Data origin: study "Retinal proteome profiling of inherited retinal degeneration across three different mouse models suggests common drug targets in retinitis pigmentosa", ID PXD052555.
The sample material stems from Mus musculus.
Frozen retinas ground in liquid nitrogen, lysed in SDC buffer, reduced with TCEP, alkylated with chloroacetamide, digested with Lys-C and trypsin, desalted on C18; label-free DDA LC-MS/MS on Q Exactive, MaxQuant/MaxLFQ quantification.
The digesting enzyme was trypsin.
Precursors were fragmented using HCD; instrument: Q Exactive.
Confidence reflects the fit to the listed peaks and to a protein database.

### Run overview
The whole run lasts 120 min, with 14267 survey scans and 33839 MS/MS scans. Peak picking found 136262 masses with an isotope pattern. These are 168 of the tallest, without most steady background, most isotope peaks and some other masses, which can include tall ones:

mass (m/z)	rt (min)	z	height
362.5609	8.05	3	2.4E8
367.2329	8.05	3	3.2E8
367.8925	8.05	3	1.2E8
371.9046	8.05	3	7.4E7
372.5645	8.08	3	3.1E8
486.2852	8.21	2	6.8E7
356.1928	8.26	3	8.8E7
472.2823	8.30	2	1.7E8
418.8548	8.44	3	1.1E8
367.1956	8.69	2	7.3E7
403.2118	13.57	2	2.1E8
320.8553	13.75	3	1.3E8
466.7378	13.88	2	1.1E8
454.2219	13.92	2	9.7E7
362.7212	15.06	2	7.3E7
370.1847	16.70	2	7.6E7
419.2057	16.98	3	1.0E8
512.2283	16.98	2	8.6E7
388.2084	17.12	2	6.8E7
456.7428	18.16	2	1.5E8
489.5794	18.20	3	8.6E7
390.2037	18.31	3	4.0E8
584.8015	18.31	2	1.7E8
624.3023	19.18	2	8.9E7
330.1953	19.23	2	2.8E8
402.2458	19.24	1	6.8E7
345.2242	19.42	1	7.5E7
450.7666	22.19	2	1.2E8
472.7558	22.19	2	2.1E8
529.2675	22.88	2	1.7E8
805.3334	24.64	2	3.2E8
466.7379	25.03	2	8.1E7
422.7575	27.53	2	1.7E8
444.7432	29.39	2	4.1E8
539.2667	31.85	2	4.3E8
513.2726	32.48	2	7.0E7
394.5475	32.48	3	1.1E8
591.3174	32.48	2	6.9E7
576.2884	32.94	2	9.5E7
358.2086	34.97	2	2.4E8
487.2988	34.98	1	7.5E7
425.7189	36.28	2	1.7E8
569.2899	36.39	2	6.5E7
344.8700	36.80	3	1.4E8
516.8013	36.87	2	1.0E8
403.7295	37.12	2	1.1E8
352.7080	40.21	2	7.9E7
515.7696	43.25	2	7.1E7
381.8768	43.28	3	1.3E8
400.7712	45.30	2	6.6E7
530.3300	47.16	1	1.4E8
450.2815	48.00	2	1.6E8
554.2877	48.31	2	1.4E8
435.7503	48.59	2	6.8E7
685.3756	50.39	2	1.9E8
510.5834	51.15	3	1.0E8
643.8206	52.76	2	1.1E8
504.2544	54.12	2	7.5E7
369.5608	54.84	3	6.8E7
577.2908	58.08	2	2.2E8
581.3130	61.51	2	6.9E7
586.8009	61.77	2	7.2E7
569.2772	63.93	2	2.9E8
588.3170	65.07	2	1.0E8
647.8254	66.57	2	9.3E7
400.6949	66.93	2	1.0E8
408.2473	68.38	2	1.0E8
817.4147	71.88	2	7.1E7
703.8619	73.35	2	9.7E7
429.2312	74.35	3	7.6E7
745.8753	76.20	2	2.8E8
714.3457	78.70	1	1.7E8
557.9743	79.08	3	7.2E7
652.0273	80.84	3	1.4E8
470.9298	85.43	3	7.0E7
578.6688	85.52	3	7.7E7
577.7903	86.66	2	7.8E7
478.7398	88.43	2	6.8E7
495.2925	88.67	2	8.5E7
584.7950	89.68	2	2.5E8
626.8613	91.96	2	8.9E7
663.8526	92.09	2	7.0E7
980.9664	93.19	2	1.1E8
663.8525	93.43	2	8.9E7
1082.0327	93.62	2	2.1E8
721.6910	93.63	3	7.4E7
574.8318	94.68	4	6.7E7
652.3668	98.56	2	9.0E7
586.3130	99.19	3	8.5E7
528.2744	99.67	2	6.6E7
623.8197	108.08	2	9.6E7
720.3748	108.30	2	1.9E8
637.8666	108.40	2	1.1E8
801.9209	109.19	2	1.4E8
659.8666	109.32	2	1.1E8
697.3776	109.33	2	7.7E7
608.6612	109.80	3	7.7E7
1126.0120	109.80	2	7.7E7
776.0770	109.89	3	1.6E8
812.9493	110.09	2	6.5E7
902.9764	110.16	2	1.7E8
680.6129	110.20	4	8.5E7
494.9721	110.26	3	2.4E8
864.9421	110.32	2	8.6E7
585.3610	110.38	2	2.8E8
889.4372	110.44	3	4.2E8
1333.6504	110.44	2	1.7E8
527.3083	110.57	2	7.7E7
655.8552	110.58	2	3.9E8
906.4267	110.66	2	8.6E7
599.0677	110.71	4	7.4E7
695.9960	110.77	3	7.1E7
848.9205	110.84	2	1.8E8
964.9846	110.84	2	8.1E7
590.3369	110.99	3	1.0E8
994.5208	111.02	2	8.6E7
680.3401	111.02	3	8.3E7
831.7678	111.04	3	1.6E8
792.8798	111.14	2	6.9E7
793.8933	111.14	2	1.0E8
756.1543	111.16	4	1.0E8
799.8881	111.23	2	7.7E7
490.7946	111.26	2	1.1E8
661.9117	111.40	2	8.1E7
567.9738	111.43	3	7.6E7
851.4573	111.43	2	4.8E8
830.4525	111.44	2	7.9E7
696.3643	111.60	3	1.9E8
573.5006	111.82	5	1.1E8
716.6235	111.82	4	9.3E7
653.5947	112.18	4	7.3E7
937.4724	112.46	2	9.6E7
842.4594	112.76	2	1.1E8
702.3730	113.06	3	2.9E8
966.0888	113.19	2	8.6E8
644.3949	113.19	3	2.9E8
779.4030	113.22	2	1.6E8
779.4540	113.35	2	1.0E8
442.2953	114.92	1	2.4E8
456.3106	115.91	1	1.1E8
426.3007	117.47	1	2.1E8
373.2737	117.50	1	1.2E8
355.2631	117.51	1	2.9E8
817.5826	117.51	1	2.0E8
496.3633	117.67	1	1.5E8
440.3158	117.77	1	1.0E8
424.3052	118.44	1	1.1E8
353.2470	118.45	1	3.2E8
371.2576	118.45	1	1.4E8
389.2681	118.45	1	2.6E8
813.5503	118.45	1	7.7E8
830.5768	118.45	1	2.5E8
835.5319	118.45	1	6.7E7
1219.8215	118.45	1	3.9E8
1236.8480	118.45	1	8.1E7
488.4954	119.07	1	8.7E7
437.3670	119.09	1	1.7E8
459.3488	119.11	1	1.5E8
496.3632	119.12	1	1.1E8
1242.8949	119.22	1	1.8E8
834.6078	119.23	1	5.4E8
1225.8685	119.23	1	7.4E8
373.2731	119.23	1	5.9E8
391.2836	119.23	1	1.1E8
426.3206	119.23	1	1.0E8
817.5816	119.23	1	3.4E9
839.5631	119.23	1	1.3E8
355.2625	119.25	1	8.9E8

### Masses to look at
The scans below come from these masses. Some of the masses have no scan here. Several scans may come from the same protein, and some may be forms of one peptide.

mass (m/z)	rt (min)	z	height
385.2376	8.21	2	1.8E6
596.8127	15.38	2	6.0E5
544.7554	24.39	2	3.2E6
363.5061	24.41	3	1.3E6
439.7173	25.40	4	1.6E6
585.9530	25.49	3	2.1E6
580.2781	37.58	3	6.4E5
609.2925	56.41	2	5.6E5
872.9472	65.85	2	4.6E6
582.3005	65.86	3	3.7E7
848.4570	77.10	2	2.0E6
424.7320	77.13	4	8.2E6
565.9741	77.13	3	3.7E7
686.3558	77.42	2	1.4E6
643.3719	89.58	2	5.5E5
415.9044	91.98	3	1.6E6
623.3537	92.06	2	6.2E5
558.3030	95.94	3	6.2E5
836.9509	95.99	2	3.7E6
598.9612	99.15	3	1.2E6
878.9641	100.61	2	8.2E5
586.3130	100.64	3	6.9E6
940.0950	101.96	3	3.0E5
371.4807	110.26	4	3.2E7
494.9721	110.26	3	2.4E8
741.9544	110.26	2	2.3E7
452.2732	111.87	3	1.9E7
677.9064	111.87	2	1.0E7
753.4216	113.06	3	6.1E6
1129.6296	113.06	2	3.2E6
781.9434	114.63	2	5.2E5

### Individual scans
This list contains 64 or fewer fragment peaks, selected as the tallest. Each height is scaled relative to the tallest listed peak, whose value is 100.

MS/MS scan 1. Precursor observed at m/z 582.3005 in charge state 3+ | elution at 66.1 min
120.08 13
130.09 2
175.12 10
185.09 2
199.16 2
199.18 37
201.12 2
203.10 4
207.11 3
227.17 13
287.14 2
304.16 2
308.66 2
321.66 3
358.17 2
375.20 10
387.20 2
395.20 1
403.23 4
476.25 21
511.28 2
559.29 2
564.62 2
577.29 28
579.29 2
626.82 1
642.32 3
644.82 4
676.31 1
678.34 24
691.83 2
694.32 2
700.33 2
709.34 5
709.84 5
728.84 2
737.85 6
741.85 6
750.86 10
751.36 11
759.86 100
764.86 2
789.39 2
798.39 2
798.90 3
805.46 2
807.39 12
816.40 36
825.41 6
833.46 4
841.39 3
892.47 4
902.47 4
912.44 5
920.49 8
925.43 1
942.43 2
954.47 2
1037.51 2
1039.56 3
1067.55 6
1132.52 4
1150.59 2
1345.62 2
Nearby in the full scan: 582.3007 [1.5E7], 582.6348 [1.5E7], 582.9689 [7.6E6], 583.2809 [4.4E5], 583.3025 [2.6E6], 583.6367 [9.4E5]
Putative peptide: ILTERGYSFTTTAER [firm, 99%]
Source protein: Actin, cytoplasmic 2 (Actg1, P63260) (or a close relative)
Ions assigned: y1 175.12 | y2 304.16 | y3 375.20 | y4 476.25 | y5 577.29 | y6 678.34 | y7 825.41 | y8 912.44 | y10 1132.52 | y11^2 644.82 | y12^2 709.34 | y13^2 759.86 | y14^2 816.40 | b2 227.17 | b7 833.46 | b8 920.49 | b9 1067.55 | y2-17 287.14 | y3-17 358.17 | y5-18 559.29 | y7-18 807.39 | y12-18^2 700.33 | y13-18^2 750.86 | b8-18 902.47 | b10-18 1150.59 | a2 199.18 | a7 805.46 | a9 1039.56 | internal TT-18 185.09 | internal TT 203.10 | internal TER 387.20 | imm. F 120.08 | y13-18^2 isotope 751.36

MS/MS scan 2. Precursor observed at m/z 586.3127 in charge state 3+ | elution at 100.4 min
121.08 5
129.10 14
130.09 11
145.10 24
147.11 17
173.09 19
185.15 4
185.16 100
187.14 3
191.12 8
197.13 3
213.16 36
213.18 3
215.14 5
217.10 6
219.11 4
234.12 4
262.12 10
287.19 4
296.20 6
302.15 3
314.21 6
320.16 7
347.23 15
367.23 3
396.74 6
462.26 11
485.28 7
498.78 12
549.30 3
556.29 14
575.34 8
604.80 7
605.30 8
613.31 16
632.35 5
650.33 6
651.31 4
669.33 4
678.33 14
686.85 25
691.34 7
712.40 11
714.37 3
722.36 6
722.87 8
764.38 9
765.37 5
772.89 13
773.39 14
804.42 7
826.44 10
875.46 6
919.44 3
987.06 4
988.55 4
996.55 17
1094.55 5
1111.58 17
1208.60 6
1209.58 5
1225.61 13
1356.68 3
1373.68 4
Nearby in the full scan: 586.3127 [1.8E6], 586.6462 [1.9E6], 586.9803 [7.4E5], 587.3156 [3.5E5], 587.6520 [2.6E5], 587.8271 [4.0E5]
Putative peptide: VITAFNDGLNHLDSLK [firm, 99%]
Source protein: Hemoglobin subunit beta-1 (Hbb-b1, P02088) (or a close relative)
Ions assigned: y1 147.11 | y3 347.23 | y4 462.26 | y5 575.34 | y6 712.40 | y7 826.44 | y9 996.55 | y9^2 498.78 | y10 1111.58 | y10^2 556.29 | y11 1225.61 | y11^2 613.31 | y12^2 686.85 | y13^2 722.36 | y14^2 772.89 | b2 213.16 | b3 314.21 | y1-18 129.10 | y1-17 130.09 | y10-17 1094.55 | y11-17 1208.60 | y11-17^2 604.80 | y12-17^2 678.33 | y14-17^2 764.38 | b3-18 296.20 | b4-18 367.23 | a2 185.16 | internal TA-28 145.10 | internal TA 173.09 | internal IT-28 187.14 | internal AF-28 191.12 | internal IT-18 197.13 | internal IT 215.14 | internal AF 219.11 | internal FN-28 234.12 | internal FN 262.12 | internal TAF-18 302.15 | internal TAF 320.16 | y11-17^2 isotope 605.30 | y13^2 isotope 722.87 | y14^2 isotope 773.39

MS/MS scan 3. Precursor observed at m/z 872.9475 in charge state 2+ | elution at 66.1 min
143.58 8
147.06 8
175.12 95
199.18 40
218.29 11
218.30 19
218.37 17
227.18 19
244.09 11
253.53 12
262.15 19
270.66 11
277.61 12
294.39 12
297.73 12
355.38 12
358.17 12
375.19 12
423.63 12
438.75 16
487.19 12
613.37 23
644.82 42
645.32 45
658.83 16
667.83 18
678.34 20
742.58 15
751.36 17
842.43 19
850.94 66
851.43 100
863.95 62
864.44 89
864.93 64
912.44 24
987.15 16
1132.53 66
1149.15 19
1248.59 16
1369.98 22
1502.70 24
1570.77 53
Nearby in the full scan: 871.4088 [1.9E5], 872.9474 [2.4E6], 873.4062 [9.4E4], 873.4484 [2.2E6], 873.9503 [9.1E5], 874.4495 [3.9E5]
The same neutral mass as scan 1, at another charge and at about the same time. Shared peaks include scan 1's b2, y1, y3, y6, y8, y10 and y11^2.
Putative peptide: ILTERGYSFTTTAER [firm, 99%]
Source protein: Actin, cytoplasmic 2 (Actg1, P63260) (or a close relative)
Ions assigned: y1 175.12 | y3 375.19 | y6 678.34 | y8 912.44 | y10 1132.53 | y11^2 644.82 | b2 227.18 | b5 613.37 | b14 1570.77 | y3-17 358.17 | y13-17^2 751.36 | a2 199.18 | precursor-18^2 863.95 | precursor-17^2 864.44 | y11^2 isotope 645.32

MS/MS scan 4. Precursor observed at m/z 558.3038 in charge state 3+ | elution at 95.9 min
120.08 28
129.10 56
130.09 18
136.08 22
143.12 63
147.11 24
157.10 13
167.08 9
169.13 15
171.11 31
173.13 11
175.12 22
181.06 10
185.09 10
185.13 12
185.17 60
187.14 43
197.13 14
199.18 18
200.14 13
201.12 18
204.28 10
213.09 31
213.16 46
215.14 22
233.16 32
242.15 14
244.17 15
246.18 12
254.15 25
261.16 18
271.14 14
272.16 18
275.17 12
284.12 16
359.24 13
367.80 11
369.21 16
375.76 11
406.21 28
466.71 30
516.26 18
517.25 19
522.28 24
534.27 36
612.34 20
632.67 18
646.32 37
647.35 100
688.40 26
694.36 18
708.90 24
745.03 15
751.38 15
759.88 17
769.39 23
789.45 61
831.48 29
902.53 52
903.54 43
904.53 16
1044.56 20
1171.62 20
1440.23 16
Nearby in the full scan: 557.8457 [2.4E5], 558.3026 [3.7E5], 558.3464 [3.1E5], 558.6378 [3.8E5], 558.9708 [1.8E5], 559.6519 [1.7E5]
Putative peptide: AVTISGTPDAIIQC[+57.0215]VK [firm, 99%]
Source protein: Poly(rC)-binding protein 3 (Pcbp3, P57722)
Ions assigned: y1 147.11 | y2 246.18 | y3 406.21 | y4 534.27 | y5 647.35 | y7 831.48 | y9^2 522.28 | b2 171.11 | b3 272.16 | y1-18 129.10 | y1-17 130.09 | y4-17 517.25 | b3-18 254.15 | a2 143.12 | a3 244.17 | internal PDA 284.12
Probably mixed in: VLITTDLLAR (2+, m/z 557.85): y1 175.12 | b2 213.16 | y3 359.24 | y6 688.40 | y7 789.45 | y8 902.53

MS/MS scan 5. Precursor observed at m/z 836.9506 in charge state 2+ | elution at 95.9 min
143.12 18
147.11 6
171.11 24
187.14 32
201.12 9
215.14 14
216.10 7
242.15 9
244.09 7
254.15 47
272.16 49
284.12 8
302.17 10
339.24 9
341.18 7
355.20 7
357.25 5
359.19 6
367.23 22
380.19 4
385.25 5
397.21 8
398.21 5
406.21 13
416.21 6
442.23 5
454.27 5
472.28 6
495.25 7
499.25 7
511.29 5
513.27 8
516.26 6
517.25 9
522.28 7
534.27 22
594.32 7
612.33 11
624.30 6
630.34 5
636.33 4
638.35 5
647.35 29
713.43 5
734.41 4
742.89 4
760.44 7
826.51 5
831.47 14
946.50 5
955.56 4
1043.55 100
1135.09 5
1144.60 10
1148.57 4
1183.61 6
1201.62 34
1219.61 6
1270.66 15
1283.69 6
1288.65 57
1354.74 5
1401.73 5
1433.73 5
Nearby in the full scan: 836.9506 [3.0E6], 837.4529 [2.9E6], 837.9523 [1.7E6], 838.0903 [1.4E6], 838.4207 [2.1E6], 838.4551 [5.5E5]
Same neutral mass as scan 4, in a different charge state and at about the same time. The peaks in common include scan 4's b2, b3, y1, y3, y4, y5, y7 and y9^2.
Putative peptide: AVTISGTPDAIIQC[+57.0215]VK [firm, 99%]
Source protein: Poly(rC)-binding protein 3 (Pcbp3, P57722)
Ions assigned: y1 147.11 | y3 406.21 | y4 534.27 | y5 647.35 | y6 760.44 | y7 831.47 | y8 946.50 | y9 1043.55 | y9^2 522.28 | y10 1144.60 | y11 1201.62 | y12 1288.65 | b2 171.11 | b3 272.16 | b4 385.25 | b5 472.28 | b7 630.34 | y4-18 516.26 | y11-18 1183.61 | y14-18^2 742.89 | b3-18 254.15 | b4-18 367.23 | b5-18 454.27 | b6-18 511.29 | b7-18 612.33 | a2 143.12 | a4 357.25 | internal TI-28 187.14 | internal VT 201.12 | internal TI 215.14 | internal IQ 242.15 | internal PDA 284.12 | internal TIS 302.17 | internal TISG 359.19 | internal PDAI 397.21 | internal PDAIIQ 638.35

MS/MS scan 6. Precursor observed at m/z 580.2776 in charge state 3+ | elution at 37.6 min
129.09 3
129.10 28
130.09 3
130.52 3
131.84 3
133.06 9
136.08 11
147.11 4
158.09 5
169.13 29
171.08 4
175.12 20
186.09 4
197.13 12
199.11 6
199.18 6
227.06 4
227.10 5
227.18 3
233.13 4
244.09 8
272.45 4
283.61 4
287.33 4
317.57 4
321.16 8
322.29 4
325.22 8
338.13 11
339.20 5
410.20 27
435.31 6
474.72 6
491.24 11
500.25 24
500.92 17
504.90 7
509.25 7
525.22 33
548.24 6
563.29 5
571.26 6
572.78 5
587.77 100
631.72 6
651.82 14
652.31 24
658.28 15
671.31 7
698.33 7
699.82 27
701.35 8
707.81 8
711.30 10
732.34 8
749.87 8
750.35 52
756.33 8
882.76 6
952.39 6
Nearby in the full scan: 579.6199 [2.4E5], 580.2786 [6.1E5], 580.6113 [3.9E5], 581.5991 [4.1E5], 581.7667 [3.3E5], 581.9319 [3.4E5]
Putative peptide: [-17.0265]-QEPVKPEEGRDMANR [firm, 99%]
Source protein: Transforming protein RhoA (Rhoa, Q9QUI0)
Ions assigned: y1 175.12 | y4 491.24 | y7^2 410.20 | y8^2 474.72 | y10^2 587.77 | y11^2 651.82 | y12^2 701.35 | y13^2 749.87 | y13^3 500.25 | b3 338.13 | y1-17 158.09 | internal PVK 325.22

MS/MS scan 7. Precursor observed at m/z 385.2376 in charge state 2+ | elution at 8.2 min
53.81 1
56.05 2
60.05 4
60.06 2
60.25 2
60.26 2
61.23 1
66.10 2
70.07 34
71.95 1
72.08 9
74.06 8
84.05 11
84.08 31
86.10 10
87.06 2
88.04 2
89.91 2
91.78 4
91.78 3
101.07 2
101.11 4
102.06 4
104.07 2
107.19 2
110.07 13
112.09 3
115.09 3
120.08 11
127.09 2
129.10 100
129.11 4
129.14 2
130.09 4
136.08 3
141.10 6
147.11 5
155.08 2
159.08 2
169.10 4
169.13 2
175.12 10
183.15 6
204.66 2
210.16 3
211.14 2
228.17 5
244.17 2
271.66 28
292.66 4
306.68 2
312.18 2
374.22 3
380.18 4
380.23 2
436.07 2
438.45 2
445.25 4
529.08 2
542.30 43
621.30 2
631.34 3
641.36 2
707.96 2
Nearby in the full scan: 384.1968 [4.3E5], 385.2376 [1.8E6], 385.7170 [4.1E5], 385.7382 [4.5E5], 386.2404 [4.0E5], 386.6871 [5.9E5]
Putative peptide: KVPAAQR [good, 95%]
Source protein: Heterochromatin protein 1-binding protein 3 (Hp1bp3, Q3TEA8)
Ions assigned: y1 175.12 | y3 374.22 | y4 445.25 | y5 542.30 | y5^2 271.66 | b2 228.17 | b2-18 210.16 | b2-17 211.14 | a1 101.11 | imm. P 70.07 | imm. V 72.08 | imm. Q-17 84.05 | imm. K-17 84.08 | imm. Q 101.07 | imm. R-17 112.09 | imm. R 129.11

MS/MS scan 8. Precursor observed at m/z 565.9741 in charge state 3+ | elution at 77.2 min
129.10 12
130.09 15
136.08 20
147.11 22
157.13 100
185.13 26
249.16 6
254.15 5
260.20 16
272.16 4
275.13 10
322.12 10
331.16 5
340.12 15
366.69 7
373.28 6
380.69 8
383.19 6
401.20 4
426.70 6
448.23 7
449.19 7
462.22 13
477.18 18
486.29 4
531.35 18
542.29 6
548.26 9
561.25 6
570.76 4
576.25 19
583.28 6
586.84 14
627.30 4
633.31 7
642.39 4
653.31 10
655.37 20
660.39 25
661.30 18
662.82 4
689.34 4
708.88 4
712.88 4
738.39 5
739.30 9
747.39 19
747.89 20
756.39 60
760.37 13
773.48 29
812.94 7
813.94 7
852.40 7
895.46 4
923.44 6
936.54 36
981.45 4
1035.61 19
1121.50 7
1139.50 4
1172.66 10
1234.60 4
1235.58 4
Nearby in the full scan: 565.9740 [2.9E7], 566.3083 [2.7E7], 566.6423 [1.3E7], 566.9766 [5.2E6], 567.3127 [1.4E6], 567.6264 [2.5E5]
Putative peptide: ALSDHHVYLEGTLLK [firm, 99%]
Source protein: Fructose-bisphosphate aldolase C (Aldoc, P05063) (or a close relative)
Ions assigned: y1 147.11 | y2 260.20 | y3 373.28 | y5 531.35 | y6 660.39 | y7 773.48 | y8 936.54 | y9 1035.61 | y10 1172.66 | y10^2 586.84 | y11^2 655.37 | y12^2 712.88 | y13^2 756.39 | y14^2 812.94 | y14^3 542.29 | b2 185.13 | b3 272.16 | b6 661.30 | b6^2 331.16 | b7 760.37 | b7^2 380.69 | b8 923.44 | b8^2 462.22 | b10^2 583.28 | y1-18 129.10 | y1-17 130.09 | y6-18 642.39 | y13-18^2 747.39 | y13-17^2 747.89 | b3-18 254.15 | b12-18^2 653.31 | a2 157.13 | a6 633.31 | internal HH 275.13 | internal SDH-18 322.12 | internal SDH 340.12 | internal LEGT 401.20 | internal SDHH 477.18 | imm. Y 136.08

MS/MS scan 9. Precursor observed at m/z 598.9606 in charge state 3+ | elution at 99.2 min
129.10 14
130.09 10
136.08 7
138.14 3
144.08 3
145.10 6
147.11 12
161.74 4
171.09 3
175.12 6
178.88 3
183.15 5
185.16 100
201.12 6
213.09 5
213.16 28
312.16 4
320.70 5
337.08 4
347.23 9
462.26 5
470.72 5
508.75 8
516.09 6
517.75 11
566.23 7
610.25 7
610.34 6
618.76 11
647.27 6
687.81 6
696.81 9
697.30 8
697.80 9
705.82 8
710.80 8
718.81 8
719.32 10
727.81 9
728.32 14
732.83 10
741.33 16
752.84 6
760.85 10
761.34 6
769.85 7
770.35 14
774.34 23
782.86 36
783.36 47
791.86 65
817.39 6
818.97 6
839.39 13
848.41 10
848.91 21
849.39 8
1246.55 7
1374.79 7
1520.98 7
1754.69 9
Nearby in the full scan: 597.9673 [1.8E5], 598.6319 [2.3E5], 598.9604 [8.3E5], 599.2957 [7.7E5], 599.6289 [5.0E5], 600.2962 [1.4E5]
Putative peptide: VITAFNDGLNHLDSLK with a calcium ion in place of two protons (+37.947 Da) (unlocalised) [tentative, 40%]
Source protein: Hemoglobin subunit beta-1 (Hbb-b1, P02088) (or a close relative), if the peptide is right
Ions assigned: y1 147.11 | y3 347.23 | y9^2 517.75 | y12^2 705.82 | y13^2 741.33 | y14^2 791.86 | y15^2 848.41 | b2 213.16 | y1-18 129.10 | y1-17 130.09 | y9-18^2 508.75 | y11-17 1246.55 | y12-18^2 696.81 | y12-17^2 697.30 | y13-17^2 732.83 | y14-18^2 782.86 | y14-17^2 783.36 | y15-18^2 839.39 | a2 185.16 | internal SL 201.12 | y12-17^2 isotope 697.80

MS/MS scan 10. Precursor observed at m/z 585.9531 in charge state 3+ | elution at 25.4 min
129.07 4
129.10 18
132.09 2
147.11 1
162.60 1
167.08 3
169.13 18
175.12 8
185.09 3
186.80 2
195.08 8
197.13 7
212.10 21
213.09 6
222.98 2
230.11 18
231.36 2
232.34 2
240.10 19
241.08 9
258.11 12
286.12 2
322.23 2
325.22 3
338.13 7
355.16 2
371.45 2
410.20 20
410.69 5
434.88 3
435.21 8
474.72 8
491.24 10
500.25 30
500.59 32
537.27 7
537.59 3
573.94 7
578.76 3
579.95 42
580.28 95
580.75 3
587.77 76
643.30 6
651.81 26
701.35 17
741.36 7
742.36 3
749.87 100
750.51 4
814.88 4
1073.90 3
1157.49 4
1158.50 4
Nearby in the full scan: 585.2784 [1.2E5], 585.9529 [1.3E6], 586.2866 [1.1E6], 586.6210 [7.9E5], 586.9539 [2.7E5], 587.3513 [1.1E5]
Relative to scan 6, the neutral mass is about 17.03 Da heavier. The peaks in common include scan 6's y4, y7^2, y8^2, y10^2, y11^2, y12^2, y13^2 and y13^3. Shifted by that mass: scan 6's b3 to 355.16.
Putative peptide: QEPVKPEEGRDMANR [firm, 99%]
Source protein: Transforming protein RhoA (Rhoa, Q9QUI0)
Ions assigned: y1 175.12 | y4 491.24 | y7^2 410.20 | y8^2 474.72 | y10^2 587.77 | y11^2 651.81 | y12^2 701.35 | y13^2 749.87 | y13^3 500.25 | b2 258.11 | b3 355.16 | y10-17 1157.49 | y10-18^2 578.76 | y11-17^2 643.30 | y13-17^2 741.36 | b2-18 240.10 | b2-17 241.08 | b3-17 338.13 | a2 230.11 | precursor-18^3 579.95 | precursor-17^3 580.28 | internal PV-28 169.13 | internal PV 197.13 | internal PVK 325.22 | y13^3 isotope 500.59 | y10-17 isotope 1158.50

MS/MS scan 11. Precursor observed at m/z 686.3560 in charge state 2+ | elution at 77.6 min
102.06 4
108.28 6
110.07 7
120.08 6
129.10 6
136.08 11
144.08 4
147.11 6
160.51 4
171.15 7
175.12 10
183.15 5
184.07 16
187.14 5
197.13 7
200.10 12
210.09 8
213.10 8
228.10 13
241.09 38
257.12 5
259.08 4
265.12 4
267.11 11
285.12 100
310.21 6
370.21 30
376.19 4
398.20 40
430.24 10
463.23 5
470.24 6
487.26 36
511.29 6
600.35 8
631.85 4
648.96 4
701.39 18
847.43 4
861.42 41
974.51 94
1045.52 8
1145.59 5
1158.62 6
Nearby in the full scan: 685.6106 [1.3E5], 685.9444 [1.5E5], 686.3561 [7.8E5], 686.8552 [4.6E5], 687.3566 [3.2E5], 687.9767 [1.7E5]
Putative peptide: none found

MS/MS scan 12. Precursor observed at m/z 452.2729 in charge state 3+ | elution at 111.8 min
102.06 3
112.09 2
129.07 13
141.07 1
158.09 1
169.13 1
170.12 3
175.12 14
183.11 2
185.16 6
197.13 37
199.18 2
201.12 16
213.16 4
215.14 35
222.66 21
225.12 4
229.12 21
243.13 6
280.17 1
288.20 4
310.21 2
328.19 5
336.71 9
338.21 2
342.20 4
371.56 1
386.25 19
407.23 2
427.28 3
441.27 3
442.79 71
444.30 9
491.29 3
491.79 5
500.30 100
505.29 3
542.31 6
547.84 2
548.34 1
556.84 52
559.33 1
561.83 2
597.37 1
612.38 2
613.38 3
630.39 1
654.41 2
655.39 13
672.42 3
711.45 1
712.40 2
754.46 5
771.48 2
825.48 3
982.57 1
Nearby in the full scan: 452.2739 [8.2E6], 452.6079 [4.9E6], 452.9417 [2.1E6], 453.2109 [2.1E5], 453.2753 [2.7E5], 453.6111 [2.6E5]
Putative peptide: EIIDLVLDRIR [firm, 99%]
Source protein: Tubulin alpha-1A chain (Tuba1a, P68369) (or a close relative)
Ions assigned: y1 175.12 | y2 288.20 | y3 444.30 | y3^2 222.66 | y4 559.33 | y4^2 280.17 | y5 672.42 | y5^2 336.71 | y6 771.48 | y6^2 386.25 | y7^2 442.79 | y8^2 500.30 | y9^2 556.84 | y9^3 371.56 | y10^2 613.38 | b2 243.13 | y1-17 158.09 | y3-17 427.28 | y4-17 542.31 | y5-18 654.41 | y5-17 655.39 | y6-17 754.46 | y8-17 982.57 | y8-18^2 491.29 | y8-17^2 491.79 | y9-18^2 547.84 | b2-18 225.12 | b3-18 338.21 | a1 102.06 | a2 215.14 | internal LV-28 185.16 | internal ID-28 201.12 | internal LV 213.16 | internal ID 229.12 | internal DLV 328.19 | internal IID 342.20 | internal IDLV 441.27 | imm. R-17 112.09

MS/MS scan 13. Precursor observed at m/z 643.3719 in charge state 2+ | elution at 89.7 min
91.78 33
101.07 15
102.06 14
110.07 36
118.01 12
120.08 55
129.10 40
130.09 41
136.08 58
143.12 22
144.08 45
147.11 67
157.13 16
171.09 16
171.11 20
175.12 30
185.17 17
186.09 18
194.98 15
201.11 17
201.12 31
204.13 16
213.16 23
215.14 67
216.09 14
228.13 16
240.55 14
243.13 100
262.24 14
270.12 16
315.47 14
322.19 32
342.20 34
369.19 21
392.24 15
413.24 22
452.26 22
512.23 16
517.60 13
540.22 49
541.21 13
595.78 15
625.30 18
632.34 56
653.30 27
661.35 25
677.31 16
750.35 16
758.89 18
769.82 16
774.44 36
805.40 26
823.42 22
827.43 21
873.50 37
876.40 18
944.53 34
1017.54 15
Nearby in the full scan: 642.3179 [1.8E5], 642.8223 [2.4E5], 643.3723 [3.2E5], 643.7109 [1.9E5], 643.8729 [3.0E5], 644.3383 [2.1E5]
Putative peptide: LEVAVLQDSIAK [firm, 99%]
Source protein: Proline dehydrogenase 1, mitochondrial (Prodh, Q9WU79)
Ions assigned: y1 147.11 | y6 661.35 | y7 774.44 | y8 873.50 | y9 944.53 | b2 243.13 | b3 342.20 | b4 413.24 | y1-18 129.10 | y1-17 130.09 | y2-17 201.12 | a2 215.14 | imm. Q 101.07 | imm. E 102.06

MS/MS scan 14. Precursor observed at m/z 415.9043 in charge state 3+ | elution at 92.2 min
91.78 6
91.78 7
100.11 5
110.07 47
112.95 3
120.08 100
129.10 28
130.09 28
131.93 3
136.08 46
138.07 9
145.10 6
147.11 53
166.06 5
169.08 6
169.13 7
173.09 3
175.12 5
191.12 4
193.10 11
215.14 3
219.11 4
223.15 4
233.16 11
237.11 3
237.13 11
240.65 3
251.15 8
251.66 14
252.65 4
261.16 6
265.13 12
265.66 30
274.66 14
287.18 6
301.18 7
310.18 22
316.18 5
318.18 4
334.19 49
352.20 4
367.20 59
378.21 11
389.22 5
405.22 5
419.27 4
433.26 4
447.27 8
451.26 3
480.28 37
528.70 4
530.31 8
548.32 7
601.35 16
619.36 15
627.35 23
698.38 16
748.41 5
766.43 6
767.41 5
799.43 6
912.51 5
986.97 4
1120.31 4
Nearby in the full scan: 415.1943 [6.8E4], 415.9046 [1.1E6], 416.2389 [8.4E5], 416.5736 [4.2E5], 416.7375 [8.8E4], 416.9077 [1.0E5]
Putative peptide: PVHLTAFLGYK [good, 90%]
Source protein: Large ribosomal subunit protein uL3 (Rpl3, P27659) (or a close relative)
Ions assigned: y1 147.11 | y2 310.18 | y3 367.20 | y4 480.28 | y4^2 240.65 | y5 627.35 | y6 698.38 | y7 799.43 | y8 912.51 | b3 334.19 | b4 447.27 | b5 548.32 | b5^2 274.66 | b6 619.36 | b7 766.43 | y1-18 129.10 | y1-17 130.09 | b3-18 316.18 | b5-18 530.31 | b5-18^2 265.66 | b6-18 601.35 | b6-18^2 301.18 | b7-18 748.41 | a2 169.13 | a4 419.27 | internal TA-28 145.10 | internal TA 173.09 | internal AF-28 191.12 | internal LT 215.14 | internal AF 219.11 | internal HL-28 223.15 | internal FL-28 233.16 | internal VH 237.13 | internal HL 251.15 | internal FL 261.16 | internal FLG 318.18 | internal HLT 352.20 | internal AFLG 389.22 | internal VHLT 451.26 | imm. H 110.07 | imm. F 120.08 | imm. Y 136.08

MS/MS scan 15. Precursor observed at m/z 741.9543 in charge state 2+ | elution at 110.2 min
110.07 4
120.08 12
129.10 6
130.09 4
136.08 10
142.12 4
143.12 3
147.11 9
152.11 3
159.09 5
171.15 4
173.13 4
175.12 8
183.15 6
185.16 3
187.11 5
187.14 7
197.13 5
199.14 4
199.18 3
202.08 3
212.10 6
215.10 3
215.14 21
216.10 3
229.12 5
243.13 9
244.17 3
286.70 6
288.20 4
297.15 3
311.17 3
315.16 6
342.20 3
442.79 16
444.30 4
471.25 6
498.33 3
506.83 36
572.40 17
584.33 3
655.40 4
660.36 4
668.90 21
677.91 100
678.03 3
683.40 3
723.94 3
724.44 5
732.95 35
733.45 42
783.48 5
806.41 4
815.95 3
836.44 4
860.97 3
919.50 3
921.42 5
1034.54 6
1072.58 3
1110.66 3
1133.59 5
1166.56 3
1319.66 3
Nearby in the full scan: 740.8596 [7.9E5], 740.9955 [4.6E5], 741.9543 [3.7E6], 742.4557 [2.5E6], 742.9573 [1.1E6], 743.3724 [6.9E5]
Compared with scan 12, the neutral mass is about 128.10 Da heavier. The peaks in common include that scan's b2. Moved by the same mass, divided by the ion's charge: scan 12's y3 to 572.40 (y4 here), y7^2 to 506.83 (y8^2 here).
Putative peptide: EIIDLVLDRIRK [firm, 98%]
Source protein: Tubulin alpha-1A chain (Tuba1a, P68369) (or a close relative)
Ions assigned: y1 147.11 | y4 572.40 | y8^2 506.83 | b2 243.13 | b4 471.25 | b5 584.33 | b6 683.40 | b11^2 668.90 | y1-18 129.10 | y1-17 130.09 | y6-17 783.48 | y9-17 1110.66 | a2 215.14 | a6 655.40 | precursor-18^2 732.95 | precursor-17^2 733.45 | internal IID 342.20

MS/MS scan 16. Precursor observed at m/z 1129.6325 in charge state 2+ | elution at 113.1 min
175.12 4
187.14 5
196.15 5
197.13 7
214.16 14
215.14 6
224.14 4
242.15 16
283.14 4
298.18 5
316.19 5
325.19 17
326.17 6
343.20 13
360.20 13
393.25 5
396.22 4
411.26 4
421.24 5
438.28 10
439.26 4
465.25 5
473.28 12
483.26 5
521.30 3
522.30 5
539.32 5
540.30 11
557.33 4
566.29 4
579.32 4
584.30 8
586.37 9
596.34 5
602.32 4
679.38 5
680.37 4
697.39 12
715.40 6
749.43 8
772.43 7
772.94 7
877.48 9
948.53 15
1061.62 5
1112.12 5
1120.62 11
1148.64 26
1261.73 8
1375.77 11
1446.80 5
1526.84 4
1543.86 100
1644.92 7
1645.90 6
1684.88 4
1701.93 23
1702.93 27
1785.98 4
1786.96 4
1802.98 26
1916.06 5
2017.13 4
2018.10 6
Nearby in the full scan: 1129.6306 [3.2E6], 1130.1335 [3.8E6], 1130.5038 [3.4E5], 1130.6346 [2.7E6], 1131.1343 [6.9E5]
Putative peptide: QITITGTPANISLAQYLINAR [firm, 99%]
Source protein: Poly(rC)-binding protein 3 (Pcbp3, P57722)
Ions assigned: y1 175.12 | y3 360.20 | y4 473.28 | y5 586.37 | y6 749.43 | y7 877.48 | y8 948.53 | y9 1061.62 | y10 1148.64 | y11 1261.73 | y12 1375.77 | y13 1446.80 | y14 1543.86 | y14^2 772.43 | y15 1644.92 | y16 1701.93 | y17 1802.98 | y18 1916.06 | y19 2017.13 | b2 242.15 | b3 343.20 | b5 557.33 | b7 715.40 | b17 1785.98 | y12-18^2 679.38 | y14-17 1526.84 | b2-18 224.14 | b3-18 325.19 | b3-17 326.17 | b4-18 438.28 | b4-17 439.26 | b5-18 539.32 | b5-17 540.30 | b6-18 596.34 | b7-18 697.39 | a2 214.16 | precursor-18^2 1120.62 | internal IT-28 187.14 | internal IT-18 197.13 | internal IT 215.14 | internal PAN 283.14 | internal TIT-18 298.18 | internal TIT 316.19 | internal PANI 396.22 | internal PANIS 483.26 | y14^2 isotope 772.94 | y16 isotope 1702.93

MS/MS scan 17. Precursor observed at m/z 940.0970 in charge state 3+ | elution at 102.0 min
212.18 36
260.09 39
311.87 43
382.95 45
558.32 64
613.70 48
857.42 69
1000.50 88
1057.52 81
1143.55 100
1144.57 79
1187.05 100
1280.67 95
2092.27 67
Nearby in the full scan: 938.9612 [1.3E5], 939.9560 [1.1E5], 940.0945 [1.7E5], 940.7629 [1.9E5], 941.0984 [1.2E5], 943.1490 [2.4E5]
Putative peptide: DGSWSGDNPDSPWHPESPQLANPLSK [good, 90%]
Source protein: LBH domain containing 1 (Lbhd1, A0A087WPA0)
Ions assigned: y5 558.32 | y12 1280.67 | y18^2 1000.50 | y19^2 1057.52 | y21^2 1143.55 | y22^2 1187.05 | b3 260.09

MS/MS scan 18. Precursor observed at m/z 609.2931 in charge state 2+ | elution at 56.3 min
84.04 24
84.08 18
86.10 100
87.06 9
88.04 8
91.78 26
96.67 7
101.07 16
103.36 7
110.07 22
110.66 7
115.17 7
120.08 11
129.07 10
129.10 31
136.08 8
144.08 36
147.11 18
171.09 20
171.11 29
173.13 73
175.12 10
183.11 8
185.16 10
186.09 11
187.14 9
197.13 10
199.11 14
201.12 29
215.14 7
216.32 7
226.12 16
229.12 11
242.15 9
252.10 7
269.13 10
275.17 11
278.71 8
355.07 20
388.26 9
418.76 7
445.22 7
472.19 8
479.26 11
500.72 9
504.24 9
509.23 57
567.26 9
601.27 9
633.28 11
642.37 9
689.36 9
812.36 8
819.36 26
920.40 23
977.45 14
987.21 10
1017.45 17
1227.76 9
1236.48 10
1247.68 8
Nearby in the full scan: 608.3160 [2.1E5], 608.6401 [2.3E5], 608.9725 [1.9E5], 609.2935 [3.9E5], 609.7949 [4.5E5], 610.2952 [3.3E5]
Putative peptide: SLPTWENENK [firm, 99%]
Source protein: Cellular retinoic acid-binding protein 1 (Crabp1, P62965)
Ions assigned: y1 147.11 | y4 504.24 | y5 633.28 | y6 819.36 | y7 920.40 | y8 1017.45 | y8^2 509.23 | b2 201.12 | y1-18 129.10 | y8-17^2 500.72 | b2-18 183.11 | a2 173.13 | imm. E-18 84.04 | imm. K-17 84.08 | imm. L/I 86.10 | imm. N 87.06

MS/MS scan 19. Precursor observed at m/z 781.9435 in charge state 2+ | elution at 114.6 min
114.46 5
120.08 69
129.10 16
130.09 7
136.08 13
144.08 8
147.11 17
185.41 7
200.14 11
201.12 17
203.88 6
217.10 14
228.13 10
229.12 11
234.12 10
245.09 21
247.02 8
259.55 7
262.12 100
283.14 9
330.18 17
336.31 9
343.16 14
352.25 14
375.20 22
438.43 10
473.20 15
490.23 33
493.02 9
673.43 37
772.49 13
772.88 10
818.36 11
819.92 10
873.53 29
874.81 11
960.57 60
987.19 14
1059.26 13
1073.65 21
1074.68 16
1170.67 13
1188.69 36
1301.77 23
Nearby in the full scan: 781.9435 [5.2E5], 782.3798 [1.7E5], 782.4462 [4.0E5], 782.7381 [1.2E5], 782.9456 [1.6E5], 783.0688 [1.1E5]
Putative peptide: FNLDLSTVTQALLK [firm, 99%]
Source protein: Telomeric repeat-binding factor 2-interacting protein 1 (Terf2ip, Q91VL8)
Ions assigned: y1 147.11 | y6 673.43 | y7 772.49 | y8 873.53 | y9 960.57 | y10 1073.65 | y11 1188.69 | y12 1301.77 | b2 262.12 | b3 375.20 | b4 490.23 | y1-18 129.10 | y1-17 130.09 | y11-18 1170.67 | b2-17 245.09 | b4-17 473.20 | a2 234.12 | internal NL-28 200.14 | internal LS 201.12 | internal NL 228.13 | internal LD 229.12 | internal NLD 343.16 | imm. F 120.08

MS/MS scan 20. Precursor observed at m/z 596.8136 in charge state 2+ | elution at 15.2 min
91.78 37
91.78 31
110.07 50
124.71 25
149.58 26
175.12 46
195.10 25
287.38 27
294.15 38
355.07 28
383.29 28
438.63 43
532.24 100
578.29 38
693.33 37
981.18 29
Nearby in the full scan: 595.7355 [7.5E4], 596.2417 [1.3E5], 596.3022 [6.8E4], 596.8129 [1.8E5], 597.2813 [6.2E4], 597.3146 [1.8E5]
Putative peptide: SPSPYRSRSR [tentative, 40%]
Source protein: Arginine/serine-rich protein 1 (Rsrp1, Q3UC65), if the peptide is right
Ions assigned: y1 175.12 | b5 532.24

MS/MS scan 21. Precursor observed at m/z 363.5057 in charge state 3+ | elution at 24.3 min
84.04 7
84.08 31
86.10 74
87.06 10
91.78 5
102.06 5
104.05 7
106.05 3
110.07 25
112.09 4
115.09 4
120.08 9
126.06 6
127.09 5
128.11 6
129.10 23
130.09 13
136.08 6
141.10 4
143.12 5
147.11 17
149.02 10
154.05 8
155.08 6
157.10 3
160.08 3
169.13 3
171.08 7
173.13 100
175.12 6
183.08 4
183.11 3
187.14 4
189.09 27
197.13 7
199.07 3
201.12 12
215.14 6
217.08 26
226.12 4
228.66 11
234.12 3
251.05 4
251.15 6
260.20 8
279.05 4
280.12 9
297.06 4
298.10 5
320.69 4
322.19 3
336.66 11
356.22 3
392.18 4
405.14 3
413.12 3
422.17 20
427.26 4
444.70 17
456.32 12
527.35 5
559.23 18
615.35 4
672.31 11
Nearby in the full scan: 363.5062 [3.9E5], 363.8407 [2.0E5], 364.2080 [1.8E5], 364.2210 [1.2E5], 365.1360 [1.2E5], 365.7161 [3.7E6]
Putative peptide: SLSELHC[+57.0215]DK [firm, 98%]
Source protein: Hemoglobin subunit beta-1 (Hbb-b1, P02088) (or a close relative)
Ions assigned: y1 147.11 | y3 422.17 | y4 559.23 | y4^2 280.12 | y5 672.31 | y5^2 336.66 | y7^2 444.70 | b2 201.12 | y1-18 129.10 | y1-17 130.09 | y3-17 405.14 | y6-18^2 392.18 | b2-18 183.11 | a2 173.13 | internal SE-28 189.09 | internal SE-18 199.07 | internal SE 217.08 | internal LH 251.15 | internal HC[+57.0215] 298.10 | internal HC[+57.0215]D 413.12 | imm. E-18 84.04 | imm. K-17 84.08 | imm. L/I 86.10 | imm. E 102.06 | imm. H 110.07

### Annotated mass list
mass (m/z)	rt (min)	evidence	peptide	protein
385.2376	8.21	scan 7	KVPAAQR	Hp1bp3
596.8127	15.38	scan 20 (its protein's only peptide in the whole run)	SPSPYRSRSR (only a guess)	Rsrp1, if the peptide is right (rests on one peptide)
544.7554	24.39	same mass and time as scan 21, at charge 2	SLSELHC[+57.0215]DK	Hbb-b1 (or a close relative)
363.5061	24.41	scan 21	SLSELHC[+57.0215]DK	Hbb-b1 (or a close relative)
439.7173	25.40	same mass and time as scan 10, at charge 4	QEPVKPEEGRDMANR	Rhoa
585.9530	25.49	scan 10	QEPVKPEEGRDMANR	Rhoa
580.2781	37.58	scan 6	[-17.0265]-QEPVKPEEGRDMANR	Rhoa
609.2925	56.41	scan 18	SLPTWENENK	Crabp1
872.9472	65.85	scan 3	ILTERGYSFTTTAER	Actg1 (or a close relative)
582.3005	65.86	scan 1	ILTERGYSFTTTAER	Actg1 (or a close relative)
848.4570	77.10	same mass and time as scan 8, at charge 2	ALSDHHVYLEGTLLK	Aldoc (or a close relative)
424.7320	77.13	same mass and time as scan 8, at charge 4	ALSDHHVYLEGTLLK	Aldoc (or a close relative)
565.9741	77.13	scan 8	ALSDHHVYLEGTLLK	Aldoc (or a close relative)
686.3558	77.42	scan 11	unassigned	-
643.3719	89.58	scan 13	LEVAVLQDSIAK	Prodh
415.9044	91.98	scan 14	PVHLTAFLGYK	Rpl3 (or a close relative)
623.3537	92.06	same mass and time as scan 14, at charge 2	PVHLTAFLGYK	Rpl3 (or a close relative)
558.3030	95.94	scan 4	AVTISGTPDAIIQC[+57.0215]VK	Pcbp3
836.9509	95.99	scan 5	AVTISGTPDAIIQC[+57.0215]VK	Pcbp3
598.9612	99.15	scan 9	VITAFNDGLNHLDSLK + a calcium ion in place of two protons (+37.947 Da) (site open) (only a guess)	Hbb-b1 (or a close relative), if the peptide is right
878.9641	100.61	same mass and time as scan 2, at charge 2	VITAFNDGLNHLDSLK	Hbb-b1 (or a close relative)
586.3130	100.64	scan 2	VITAFNDGLNHLDSLK	Hbb-b1 (or a close relative)
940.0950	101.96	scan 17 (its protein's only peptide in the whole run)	DGSWSGDNPDSPWHPESPQLANPLSK	Lbhd1 (rests on one peptide)
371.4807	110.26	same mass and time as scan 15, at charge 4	EIIDLVLDRIRK	Tuba1a (or a close relative)
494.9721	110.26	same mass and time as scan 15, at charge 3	EIIDLVLDRIRK	Tuba1a (or a close relative)
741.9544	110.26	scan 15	EIIDLVLDRIRK	Tuba1a (or a close relative)
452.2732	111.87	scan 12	EIIDLVLDRIR	Tuba1a (or a close relative)
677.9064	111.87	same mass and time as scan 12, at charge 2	EIIDLVLDRIR	Tuba1a (or a close relative)
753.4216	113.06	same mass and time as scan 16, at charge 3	QITITGTPANISLAQYLINAR	Pcbp3
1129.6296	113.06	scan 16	QITITGTPANISLAQYLINAR	Pcbp3
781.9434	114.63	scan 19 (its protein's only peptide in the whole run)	FNLDLSTVTQALLK	Terf2ip (rests on one peptide)

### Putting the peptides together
- Scans 2 and 21: 2 peptides of Hemoglobin subunit beta-1 (Hbb-b1, P02088). These scans cover residues 68-83 and 88-96 of its 147 residues. 1 of the peptides could also come from a close relative. Scan 9 may belong here too.
- Scans 4, 5 and 16: 2 peptides of Poly(rC)-binding protein 3 (Pcbp3, P57722). These scans cover residues 177-192 and 340-360 of its 371 residues.
- Scans 12 and 15: 2 peptides of Tubulin alpha-1A chain (Tuba1a, P68369). These scans cover residues 113-124 of its 451 residues. Each could also come from a close relative.